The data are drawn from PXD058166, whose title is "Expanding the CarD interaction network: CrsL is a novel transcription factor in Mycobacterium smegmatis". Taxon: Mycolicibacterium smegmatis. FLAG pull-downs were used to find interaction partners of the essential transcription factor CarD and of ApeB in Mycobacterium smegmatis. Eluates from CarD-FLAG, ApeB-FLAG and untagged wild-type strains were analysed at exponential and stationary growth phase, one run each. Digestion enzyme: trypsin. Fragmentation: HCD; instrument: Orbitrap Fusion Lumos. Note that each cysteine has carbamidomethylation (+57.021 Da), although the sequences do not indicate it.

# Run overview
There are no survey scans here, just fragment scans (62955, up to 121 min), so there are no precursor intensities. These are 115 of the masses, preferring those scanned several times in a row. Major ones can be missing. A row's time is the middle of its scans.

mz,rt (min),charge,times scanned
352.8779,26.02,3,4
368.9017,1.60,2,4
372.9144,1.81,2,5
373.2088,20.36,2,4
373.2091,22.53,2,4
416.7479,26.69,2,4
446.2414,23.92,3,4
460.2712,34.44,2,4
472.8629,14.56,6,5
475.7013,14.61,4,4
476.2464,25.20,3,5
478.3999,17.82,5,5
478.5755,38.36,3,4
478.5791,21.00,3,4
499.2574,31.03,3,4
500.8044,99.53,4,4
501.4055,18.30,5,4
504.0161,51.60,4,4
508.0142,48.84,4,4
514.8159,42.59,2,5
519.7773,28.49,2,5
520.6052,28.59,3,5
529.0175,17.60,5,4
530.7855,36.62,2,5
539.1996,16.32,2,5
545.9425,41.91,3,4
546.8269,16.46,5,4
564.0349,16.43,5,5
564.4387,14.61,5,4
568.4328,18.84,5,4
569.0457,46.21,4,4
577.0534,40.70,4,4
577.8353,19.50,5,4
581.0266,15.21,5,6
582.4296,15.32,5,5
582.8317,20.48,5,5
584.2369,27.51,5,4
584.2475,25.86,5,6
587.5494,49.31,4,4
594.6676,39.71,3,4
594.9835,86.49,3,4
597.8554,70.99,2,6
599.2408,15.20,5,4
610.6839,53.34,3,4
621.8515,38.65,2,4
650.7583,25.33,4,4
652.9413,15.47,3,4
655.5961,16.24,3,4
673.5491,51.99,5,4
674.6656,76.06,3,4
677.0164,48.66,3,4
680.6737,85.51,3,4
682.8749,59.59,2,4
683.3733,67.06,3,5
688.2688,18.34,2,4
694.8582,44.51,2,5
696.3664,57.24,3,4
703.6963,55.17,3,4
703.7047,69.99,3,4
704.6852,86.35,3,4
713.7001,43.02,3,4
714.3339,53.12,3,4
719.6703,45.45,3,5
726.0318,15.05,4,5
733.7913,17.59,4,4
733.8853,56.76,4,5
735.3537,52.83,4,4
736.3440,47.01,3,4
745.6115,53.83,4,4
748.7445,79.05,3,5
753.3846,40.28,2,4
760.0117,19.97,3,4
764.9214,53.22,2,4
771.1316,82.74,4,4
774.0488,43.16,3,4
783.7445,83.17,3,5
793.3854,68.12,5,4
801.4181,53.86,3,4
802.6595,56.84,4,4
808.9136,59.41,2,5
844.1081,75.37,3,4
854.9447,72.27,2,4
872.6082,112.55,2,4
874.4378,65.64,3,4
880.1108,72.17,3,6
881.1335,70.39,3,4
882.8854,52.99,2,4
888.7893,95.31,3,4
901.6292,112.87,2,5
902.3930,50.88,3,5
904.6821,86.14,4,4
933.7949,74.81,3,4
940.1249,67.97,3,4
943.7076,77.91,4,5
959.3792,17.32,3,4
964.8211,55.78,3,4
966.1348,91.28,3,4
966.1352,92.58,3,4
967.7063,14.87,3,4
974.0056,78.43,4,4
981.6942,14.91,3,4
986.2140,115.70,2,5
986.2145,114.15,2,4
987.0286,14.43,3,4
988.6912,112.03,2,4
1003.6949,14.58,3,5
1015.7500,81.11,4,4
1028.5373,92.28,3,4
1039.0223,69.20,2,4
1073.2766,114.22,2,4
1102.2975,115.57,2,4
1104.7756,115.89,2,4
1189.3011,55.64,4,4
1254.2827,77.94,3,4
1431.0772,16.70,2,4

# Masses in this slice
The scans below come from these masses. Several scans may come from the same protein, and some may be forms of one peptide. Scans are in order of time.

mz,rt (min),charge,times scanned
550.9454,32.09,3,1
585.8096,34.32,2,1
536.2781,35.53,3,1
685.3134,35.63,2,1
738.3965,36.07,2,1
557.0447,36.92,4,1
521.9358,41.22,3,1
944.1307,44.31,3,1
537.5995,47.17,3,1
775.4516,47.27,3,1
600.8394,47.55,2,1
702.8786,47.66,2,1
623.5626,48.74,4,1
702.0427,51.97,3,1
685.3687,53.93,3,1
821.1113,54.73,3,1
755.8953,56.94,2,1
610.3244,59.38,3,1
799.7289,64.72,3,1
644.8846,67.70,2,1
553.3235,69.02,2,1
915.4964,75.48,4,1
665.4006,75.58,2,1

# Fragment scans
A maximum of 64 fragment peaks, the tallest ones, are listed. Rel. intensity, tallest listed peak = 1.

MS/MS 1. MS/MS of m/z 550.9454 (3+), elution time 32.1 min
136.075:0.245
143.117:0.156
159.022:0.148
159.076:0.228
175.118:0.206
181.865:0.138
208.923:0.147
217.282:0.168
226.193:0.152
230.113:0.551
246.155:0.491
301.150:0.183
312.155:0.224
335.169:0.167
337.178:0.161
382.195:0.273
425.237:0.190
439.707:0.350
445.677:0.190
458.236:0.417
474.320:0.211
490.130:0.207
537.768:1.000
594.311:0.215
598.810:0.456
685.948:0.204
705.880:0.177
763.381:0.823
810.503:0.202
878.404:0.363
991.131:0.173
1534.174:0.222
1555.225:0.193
First choice: TGAAYLPVDPAHPDAR
How sure: 0.99
From: Linear gramicidin synthetase subunit D (mps2, Q3L891)
Fragment assignments:
136.075	Imm-Y
159.076	b2
175.118	y1
230.113	b3
246.155	y2
301.150	b4
312.155	int(PVD)
382.195	y7++
425.237	int(LPVD)
439.707	y8++
458.236	y4
537.768	y10++
594.311	y11++
763.381	y7
878.404	y8

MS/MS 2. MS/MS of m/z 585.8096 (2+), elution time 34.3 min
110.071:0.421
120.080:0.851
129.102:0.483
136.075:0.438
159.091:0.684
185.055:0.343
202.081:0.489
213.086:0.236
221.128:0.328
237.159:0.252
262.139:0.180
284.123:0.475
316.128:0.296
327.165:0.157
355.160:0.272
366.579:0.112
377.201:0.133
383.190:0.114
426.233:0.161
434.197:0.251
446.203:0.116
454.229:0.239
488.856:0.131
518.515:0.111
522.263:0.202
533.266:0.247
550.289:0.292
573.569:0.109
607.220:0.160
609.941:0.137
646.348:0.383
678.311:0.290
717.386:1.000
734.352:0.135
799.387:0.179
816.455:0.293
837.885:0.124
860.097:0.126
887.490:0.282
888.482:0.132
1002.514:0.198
First choice: APDAVALVSGDR
How sure: 0.99
From: Linear gramicidin synthetase subunit D (mps2, Q3L891)
Fragment assignments:
284.123	b3
327.165	a4
355.160	b4
383.190	int(PDAV)
426.233	a5
434.197	y4
454.229	b5
533.266	y5
550.289	y11++
646.348	y6
717.386	y7
816.455	y8
887.490	y9
1002.514	y10

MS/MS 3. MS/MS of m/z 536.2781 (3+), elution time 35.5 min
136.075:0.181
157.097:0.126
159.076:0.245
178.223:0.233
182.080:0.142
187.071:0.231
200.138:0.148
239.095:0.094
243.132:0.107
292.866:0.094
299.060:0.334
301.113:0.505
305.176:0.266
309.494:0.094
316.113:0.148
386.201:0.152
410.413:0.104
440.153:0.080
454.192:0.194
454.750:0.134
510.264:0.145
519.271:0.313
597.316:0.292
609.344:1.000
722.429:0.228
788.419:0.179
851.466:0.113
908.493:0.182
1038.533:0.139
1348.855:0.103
First choice: DANIGVEGEIPHVTR
How sure: 0.99
From: Linear gramicidin synthetase subunit D (mps2, Q3L891)
Fragment assignments:
157.097	int(GV)
159.076	a2
187.071	b2
243.132	int(EI)
301.113	b3
305.176	y5++
316.113	int(EGE)
454.192	b5-NH3
454.750	y8++
510.264	y9-H2O++
519.271	y9++
597.316	y11++
609.344	y5
722.429	y6
851.466	y7
908.493	y8

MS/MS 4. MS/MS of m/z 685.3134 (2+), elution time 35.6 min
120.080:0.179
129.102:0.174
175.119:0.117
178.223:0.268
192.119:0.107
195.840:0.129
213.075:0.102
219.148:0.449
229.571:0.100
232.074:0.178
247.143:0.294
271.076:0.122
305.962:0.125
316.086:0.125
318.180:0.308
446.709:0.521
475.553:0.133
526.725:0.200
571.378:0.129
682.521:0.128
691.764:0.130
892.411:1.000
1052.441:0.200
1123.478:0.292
First choice: FVACPFGETGER
How sure: 0.90
From: Linear gramicidin synthetase subunit D (mps2, Q3L891)
Fragment assignments:
120.080	Imm-F
175.119	y1
219.148	a2
232.074	int(AC)
247.143	b2
318.180	b3
446.709	y8++
526.725	y9++
892.411	y8
1052.441	y9
1123.478	y10

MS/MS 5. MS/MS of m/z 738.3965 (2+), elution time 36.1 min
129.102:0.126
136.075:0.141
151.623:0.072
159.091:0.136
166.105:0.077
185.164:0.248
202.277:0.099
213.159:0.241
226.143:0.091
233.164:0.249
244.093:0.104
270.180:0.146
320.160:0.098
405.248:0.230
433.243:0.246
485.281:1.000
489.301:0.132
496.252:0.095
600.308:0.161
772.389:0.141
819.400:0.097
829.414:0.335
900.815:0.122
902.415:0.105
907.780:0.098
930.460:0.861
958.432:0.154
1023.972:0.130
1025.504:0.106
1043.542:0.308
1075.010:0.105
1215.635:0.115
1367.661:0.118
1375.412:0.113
First choice: LVGYITGTADPAAAR
How sure: 0.99
From: Linear gramicidin synthetase subunit D (mps2, Q3L891)
Fragment assignments:
136.075	Imm-Y
185.164	a2
213.159	b2
270.180	b3
320.160	int(VGY)
405.248	a4
433.243	b4
485.281	y5
600.308	y6
772.389	y8
829.414	y9
930.460	y10
1043.542	y11

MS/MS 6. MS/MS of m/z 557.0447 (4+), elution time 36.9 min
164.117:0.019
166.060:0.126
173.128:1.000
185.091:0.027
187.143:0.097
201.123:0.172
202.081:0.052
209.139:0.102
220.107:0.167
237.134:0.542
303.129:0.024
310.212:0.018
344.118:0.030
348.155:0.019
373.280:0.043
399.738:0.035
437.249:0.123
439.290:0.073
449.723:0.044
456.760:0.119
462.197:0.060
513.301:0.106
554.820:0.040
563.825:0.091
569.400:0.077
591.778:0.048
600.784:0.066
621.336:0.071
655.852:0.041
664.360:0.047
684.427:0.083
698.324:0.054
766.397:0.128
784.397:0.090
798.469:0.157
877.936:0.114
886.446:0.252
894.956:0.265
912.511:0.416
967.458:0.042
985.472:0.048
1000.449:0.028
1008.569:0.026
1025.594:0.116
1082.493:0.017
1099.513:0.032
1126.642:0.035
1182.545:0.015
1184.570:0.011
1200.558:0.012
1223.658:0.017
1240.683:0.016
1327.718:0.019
First choice: unknown

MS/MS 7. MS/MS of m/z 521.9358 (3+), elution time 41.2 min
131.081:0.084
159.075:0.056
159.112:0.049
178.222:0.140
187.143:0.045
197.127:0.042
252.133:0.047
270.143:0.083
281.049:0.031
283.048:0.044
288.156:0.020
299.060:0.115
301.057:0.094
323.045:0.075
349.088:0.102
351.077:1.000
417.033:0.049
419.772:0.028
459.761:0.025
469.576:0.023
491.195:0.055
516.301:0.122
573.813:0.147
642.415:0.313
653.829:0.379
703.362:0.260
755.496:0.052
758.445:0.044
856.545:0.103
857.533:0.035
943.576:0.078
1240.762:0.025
First choice: SAVCDLLERPTFR
How sure: 0.90
From: Linear gramicidin synthetase subunit D (mps2, Q3L891)
Fragment assignments:
131.081	a2
159.075	b2
252.133	y4-NH3++
459.761	y7++
516.301	y8++
573.813	y9++
653.829	y10++
703.362	y11++

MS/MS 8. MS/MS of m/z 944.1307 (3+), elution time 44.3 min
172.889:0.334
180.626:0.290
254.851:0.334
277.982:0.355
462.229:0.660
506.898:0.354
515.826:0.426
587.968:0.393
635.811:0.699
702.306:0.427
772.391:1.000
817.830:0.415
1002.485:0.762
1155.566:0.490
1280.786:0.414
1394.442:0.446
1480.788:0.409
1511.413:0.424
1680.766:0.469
First choice: VALKVEEVDGDDVVCTVTEGGPVSNNK
How sure: 0.60
Other contenders: another sequence or form, 0.40
From: Pyruvate kinase (pyk, I7GAS3), if the peptide is right
Fragment assignments:
462.229	y4
635.811	b12++
772.391	y8
1002.485	y10
1155.566	b11

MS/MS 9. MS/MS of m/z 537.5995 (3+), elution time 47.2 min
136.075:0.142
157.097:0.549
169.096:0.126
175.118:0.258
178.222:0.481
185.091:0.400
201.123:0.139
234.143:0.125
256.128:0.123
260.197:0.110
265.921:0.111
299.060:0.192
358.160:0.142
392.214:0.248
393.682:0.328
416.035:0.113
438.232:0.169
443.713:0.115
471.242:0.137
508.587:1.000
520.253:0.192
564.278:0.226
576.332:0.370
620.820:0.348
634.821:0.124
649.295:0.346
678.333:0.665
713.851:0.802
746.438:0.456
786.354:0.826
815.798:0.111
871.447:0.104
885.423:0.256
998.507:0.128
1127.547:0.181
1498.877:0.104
First choice: SPADIELVHEVMDR
How sure: 0.99
From: Pyruvate kinase (pyk, I7GAS3)
Fragment assignments:
157.097	a2
169.096	int(PA)
175.118	y1
185.091	b2
256.128	b3
358.160	int(DIE)
393.682	y6++
471.242	int(DIEL)
508.587	y13+++
520.253	y4
564.278	y9++
620.820	y10++
649.295	y5
678.333	y11++
713.851	y12++
786.354	y6
885.423	y7
998.507	y8
1127.547	y9

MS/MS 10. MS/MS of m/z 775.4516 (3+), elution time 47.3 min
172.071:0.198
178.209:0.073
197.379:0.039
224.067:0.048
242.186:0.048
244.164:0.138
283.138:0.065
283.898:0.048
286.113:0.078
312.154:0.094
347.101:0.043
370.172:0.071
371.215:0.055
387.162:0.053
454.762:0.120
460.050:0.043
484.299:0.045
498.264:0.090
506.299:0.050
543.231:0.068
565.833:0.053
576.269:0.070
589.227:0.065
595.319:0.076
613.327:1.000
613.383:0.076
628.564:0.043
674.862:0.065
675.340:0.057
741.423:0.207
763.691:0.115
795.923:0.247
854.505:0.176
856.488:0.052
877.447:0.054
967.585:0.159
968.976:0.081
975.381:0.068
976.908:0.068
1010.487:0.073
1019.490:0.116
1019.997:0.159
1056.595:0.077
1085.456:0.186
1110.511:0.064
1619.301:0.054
First choice: no peptide assigned

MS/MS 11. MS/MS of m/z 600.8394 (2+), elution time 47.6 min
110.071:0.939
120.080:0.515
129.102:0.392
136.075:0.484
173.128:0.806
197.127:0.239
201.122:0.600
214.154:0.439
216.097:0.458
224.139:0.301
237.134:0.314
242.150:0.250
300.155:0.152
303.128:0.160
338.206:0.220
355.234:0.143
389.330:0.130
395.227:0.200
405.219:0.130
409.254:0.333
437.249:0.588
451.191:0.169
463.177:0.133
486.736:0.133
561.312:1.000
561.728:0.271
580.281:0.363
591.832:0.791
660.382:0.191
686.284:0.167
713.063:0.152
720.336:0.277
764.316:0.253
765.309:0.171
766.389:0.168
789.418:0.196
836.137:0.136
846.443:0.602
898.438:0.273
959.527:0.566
First choice: QLLGEVPAAFR
How sure: 0.99
From: Linear gramicidin synthetase subunit D (mps2, Q3L891)
Fragment assignments:
120.080	Imm-F
214.154	a2
224.139	b2-H2O
242.150	b2
300.155	int(LGE)
338.206	b3-NH3
355.234	b3
395.227	b4-NH3
561.312	y5
591.832	parent-H2O++
660.382	y6
789.418	y7
846.443	y8
959.527	y9

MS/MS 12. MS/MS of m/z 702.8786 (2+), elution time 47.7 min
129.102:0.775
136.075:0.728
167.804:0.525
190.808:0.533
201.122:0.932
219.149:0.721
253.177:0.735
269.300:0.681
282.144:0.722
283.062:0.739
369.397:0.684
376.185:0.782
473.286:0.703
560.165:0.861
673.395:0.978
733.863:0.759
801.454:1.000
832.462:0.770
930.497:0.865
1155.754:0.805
First choice: DIFVEQTVAGVAR
How sure: 0.90
From: Linear gramicidin synthetase subunit D (mps2, Q3L891)
Fragment assignments:
201.122	a2
376.185	b3
473.286	y5
673.395	y7
801.454	y8
930.497	y9

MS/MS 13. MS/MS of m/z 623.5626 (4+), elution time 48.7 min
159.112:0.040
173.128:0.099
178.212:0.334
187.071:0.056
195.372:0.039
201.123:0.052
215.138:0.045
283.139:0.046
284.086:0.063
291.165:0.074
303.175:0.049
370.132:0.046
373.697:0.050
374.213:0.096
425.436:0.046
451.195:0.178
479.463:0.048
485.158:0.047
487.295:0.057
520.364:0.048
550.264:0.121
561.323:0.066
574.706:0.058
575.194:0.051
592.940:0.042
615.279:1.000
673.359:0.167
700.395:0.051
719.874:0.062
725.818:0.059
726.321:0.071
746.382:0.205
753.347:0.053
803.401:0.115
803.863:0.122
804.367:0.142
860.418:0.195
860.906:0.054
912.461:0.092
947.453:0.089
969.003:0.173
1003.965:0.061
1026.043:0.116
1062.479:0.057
First choice: VHAFSNDALGDHDAVGLVGELAAGR
How sure: 0.90
From: amidase (amiC, I7FBP3)
Fragment assignments:
303.175	y3
374.213	y4
487.295	y5
673.359	y7
725.818	b14++
726.321	b14++ iso1
803.863	b16++
804.367	b16++ iso1

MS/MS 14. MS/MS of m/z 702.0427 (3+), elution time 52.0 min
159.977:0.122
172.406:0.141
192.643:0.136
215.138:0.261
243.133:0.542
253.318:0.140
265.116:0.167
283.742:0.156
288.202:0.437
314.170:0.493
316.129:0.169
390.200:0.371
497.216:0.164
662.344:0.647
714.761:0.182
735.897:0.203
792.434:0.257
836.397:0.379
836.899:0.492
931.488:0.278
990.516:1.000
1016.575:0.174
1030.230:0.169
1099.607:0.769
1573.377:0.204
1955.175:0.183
First choice: LEFMLGDAKPVAAVTTGDLR
How sure: 0.90
From: Linear gramicidin synthetase subunit D (mps2, Q3L891)
Fragment assignments:
215.138	a2
243.133	b2
288.202	y2
390.200	b3
662.344	y6
735.897	y15++
792.434	y16++
931.488	y18++
1099.607	y11

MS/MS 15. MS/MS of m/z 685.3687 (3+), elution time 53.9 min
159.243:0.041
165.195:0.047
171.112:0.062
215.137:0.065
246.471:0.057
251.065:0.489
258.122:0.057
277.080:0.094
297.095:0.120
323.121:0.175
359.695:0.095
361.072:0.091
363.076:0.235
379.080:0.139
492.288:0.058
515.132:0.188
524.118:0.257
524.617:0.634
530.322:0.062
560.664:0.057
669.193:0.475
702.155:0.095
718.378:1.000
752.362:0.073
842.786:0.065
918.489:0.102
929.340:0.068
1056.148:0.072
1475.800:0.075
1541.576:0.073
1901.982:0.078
First choice: AVLTQPVDSPQSIPEVFAR
How sure: 0.60
Other contenders: another sequence or form, 0.40
From: Linear gramicidin synthetase subunit D (mps2, Q3L891), if the peptide is right
Fragment assignments:
171.112	b2
359.695	y6++
492.288	y4
718.378	y6
918.489	y8

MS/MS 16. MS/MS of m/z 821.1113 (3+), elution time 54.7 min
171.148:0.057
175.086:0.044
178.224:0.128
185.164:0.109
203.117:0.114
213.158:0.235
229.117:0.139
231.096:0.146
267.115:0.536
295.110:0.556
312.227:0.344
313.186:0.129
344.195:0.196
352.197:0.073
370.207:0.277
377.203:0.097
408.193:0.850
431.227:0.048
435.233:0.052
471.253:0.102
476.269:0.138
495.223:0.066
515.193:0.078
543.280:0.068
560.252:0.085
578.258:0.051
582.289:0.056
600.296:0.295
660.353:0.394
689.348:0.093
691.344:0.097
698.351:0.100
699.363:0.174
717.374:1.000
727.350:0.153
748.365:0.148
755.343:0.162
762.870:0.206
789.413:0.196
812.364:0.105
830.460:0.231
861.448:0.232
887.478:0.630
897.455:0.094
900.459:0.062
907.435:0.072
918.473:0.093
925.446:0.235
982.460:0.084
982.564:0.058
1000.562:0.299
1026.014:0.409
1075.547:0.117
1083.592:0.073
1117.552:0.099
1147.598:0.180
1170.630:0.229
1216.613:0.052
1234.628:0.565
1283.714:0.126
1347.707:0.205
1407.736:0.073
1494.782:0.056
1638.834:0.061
First choice: LVVVPESVGSSPDDLHNLLITEK
How sure: 0.90
From: Linear gramicidin synthetase subunit D (mps2, Q3L891)
Fragment assignments:
185.164	a2
213.158	b2
312.227	b3
377.203	y3
1026.014	y19++
1075.547	y20++
1407.736	y12
1494.782	b15
1638.834	y15
Probably co-isolated: M(ox)FLSM(ox)LGIGPSKTEV, 2+, precursor 821.42. Ions: b2 295.110, b3 408.193, y4 476.269, b4 495.223, y6 660.353, y7 717.374, b6 755.343, b7 812.364, y8 830.460, y9 887.478, b8 925.446, y10 1000.562, y11 1147.598, y12 1234.628, y13 1347.707

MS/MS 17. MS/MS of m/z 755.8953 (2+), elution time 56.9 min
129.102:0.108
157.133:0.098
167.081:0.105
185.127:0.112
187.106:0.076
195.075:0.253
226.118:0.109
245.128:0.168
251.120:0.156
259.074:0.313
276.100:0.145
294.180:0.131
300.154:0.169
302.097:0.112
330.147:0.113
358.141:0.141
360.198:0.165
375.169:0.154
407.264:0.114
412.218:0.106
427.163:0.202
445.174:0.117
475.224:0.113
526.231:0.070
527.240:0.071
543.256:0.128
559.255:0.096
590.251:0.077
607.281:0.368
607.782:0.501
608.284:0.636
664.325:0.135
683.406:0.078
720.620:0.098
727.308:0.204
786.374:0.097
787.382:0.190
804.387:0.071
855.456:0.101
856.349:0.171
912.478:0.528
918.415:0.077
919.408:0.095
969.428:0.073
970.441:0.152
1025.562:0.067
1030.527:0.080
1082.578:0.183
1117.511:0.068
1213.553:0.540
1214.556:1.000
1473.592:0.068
First choice: LADEGIGGDIYLFK
How sure: 0.99
From: Pup--protein ligase (pafA, A0QZ42)
Fragment assignments:
129.102	y1-H2O
157.133	a2
185.127	b2
294.180	y2
300.154	b3
407.264	y3
683.406	y5
855.456	y7
912.478	y8
1025.562	y9
1082.578	y10
Probably co-isolated: QM(ox)VSVATAMIPFLEHDDANR, 3+, precursor 754.36. Ions: b2 276.100, y3 360.198, b3 375.169, y4 475.224, y5 590.251, y6 727.308, b8 804.387, y7 856.349, y8 969.428, y10 1213.553

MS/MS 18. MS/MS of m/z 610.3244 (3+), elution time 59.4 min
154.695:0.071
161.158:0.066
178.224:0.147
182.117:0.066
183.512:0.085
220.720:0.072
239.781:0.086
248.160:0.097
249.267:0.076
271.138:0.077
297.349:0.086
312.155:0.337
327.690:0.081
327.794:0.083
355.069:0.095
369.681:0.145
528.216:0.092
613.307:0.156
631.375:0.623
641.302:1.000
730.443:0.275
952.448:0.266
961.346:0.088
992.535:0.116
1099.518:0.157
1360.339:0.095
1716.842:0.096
First choice: AHFDGLPVDFVAQAITK
How sure: 0.99
From: Linear gramicidin synthetase subunit D (mps2, Q3L891)
Fragment assignments:
248.160	y2
271.138	int(AQA)
312.155	int(PVD)
369.681	b7++
528.216	b5
613.307	a6
631.375	y6
641.302	b6
730.443	y7
952.448	b9
992.535	y9
1099.518	b10

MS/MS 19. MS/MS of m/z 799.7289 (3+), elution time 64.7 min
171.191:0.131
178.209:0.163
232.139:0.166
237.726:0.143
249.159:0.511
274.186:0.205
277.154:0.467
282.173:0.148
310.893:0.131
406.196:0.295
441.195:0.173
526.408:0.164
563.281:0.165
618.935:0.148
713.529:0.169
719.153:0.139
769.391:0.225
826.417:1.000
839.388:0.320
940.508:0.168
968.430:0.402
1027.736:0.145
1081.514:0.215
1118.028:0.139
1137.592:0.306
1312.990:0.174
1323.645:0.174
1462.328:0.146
First choice: YLNPEVDLGGSDPTIGFNYLGR
How sure: 0.60
Other contenders: another sequence or form, 0.40
From: Linear gramicidin synthetase subunit D (mps2, Q3L891), if the peptide is right
Fragment assignments:
232.139	y2
249.159	a2
277.154	b2
441.195	int(PEVD)
769.391	y6
826.417	y7
1137.592	y10
Probably co-isolated: IYELLEEFSSDVR, 2+, precursor 800.40. Ions: y2 274.186, b3 406.196, y7 839.388, y8 968.430, y9 1081.514, y11 1323.645

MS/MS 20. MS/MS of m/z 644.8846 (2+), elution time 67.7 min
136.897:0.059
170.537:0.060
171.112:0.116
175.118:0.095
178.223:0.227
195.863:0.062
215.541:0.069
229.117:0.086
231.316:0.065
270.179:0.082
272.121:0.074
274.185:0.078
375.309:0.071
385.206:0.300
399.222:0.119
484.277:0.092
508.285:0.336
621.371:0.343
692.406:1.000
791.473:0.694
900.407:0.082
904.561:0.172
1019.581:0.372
First choice: LGVDLVALSFVR
How sure: 0.99
From: Pyruvate kinase (pyk, I7GAS3)
Fragment assignments:
171.112	b2
175.118	y1
229.117	int(DL)
270.179	b3
272.121	int(GVD)
274.185	y2
385.206	b4
399.222	int(DLVA)
508.285	y4
621.371	y5
692.406	y6
791.473	y7
904.561	y8
1019.581	y9

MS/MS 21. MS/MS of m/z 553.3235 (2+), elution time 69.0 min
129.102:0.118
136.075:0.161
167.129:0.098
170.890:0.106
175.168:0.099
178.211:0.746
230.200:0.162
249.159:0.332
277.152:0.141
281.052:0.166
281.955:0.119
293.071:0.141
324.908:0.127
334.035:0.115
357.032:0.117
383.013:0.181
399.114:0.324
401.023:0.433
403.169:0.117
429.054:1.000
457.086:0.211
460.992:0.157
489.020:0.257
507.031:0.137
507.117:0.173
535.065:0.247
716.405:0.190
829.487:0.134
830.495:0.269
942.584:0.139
First choice: YLLLEWLR
How sure: 0.90
From: Linear gramicidin synthetase subunit D (mps2, Q3L891)
Fragment assignments:
136.075	Imm-Y
249.159	a2
277.152	b2
716.405	y5
829.487	y6
942.584	y7

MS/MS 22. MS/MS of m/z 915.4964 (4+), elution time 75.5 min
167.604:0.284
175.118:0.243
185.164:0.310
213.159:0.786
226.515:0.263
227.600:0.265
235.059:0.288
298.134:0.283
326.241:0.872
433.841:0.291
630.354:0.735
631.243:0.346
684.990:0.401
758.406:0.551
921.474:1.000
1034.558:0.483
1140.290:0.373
First choice: LVIVPESIAGSPDDLHALLVSEGVNVLYQTPSAVR
How sure: 0.60
Other contenders: another sequence or form, 0.40
From: Linear gramicidin synthetase subunit D (mps2, Q3L891), if the peptide is right
Fragment assignments:
175.118	y1
185.164	a2
213.159	b2
326.241	b3
630.354	y6
758.406	y7
921.474	y8
1034.558	y9

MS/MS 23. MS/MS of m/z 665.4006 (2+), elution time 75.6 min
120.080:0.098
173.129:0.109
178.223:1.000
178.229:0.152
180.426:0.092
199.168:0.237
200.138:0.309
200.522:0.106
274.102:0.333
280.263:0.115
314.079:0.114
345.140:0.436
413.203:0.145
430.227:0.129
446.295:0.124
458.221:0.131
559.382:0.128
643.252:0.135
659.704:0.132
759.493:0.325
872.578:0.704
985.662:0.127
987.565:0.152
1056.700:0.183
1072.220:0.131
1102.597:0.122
First choice: SGEAILSILSVLK
How sure: 0.99
From: Linear gramicidin synthetase subunit D (mps2, Q3L891)
Fragment assignments:
274.102	b3
345.140	b4
430.227	a5
446.295	y4
458.221	b5
559.382	y5
759.493	y7
872.578	y8
985.662	y9
1056.700	y10

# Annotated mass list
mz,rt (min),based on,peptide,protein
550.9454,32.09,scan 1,TGAAYLPVDPAHPDAR,mps2
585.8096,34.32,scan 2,APDAVALVSGDR,mps2
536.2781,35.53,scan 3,DANIGVEGEIPHVTR,mps2
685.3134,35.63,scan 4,FVACPFGETGER,mps2
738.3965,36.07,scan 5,LVGYITGTADPAAAR,mps2
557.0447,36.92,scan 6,unknown,-
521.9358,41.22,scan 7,SAVCDLLERPTFR,mps2
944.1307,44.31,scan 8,VALKVEEVDGDDVVCTVTEGGPVSNNK (uncertain),"pyk, if the peptide is right"
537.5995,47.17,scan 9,SPADIELVHEVMDR,pyk
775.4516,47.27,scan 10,unknown,-
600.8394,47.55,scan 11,QLLGEVPAAFR,mps2
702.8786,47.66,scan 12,DIFVEQTVAGVAR,mps2
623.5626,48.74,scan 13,VHAFSNDALGDHDAVGLVGELAAGR,amiC
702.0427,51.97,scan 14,LEFMLGDAKPVAAVTTGDLR,mps2
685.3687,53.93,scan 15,AVLTQPVDSPQSIPEVFAR (uncertain),"mps2, if the peptide is right"
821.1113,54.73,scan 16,LVVVPESVGSSPDDLHNLLITEK,mps2
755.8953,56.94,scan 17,LADEGIGGDIYLFK,pafA
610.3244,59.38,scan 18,AHFDGLPVDFVAQAITK,mps2
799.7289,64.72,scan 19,YLNPEVDLGGSDPTIGFNYLGR (uncertain),"mps2, if the peptide is right"
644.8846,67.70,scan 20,LGVDLVALSFVR,pyk
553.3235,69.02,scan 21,YLLLEWLR,mps2
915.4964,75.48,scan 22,LVIVPESIAGSPDDLHALLVSEGVNVLYQTPSAVR (uncertain),"mps2, if the peptide is right"
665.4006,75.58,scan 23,SGEAILSILSVLK,mps2

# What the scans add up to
- Scans 1, 2, 3, 4, 5, 7, 11, 12, 14, 16, 18, 21 and 23: 13 peptides of Linear gramicidin synthetase subunit D (mps2, Q3L891). These scans cover residues 54-65, 101-129, 250-272, 394-405, 589-601, 839-849, 1196-1208, 1624-1643, 1964-1978, 2165-2172, 2402-2418 and 2529-2543 of its 2559 residues. Scans 15, 19 and 22 may belong here too.
- Scans 9 and 20: 2 peptides of Pyruvate kinase (pyk, I7GAS3). These scans cover residues 183-208 of its 472 residues. Scan 8 may belong here too.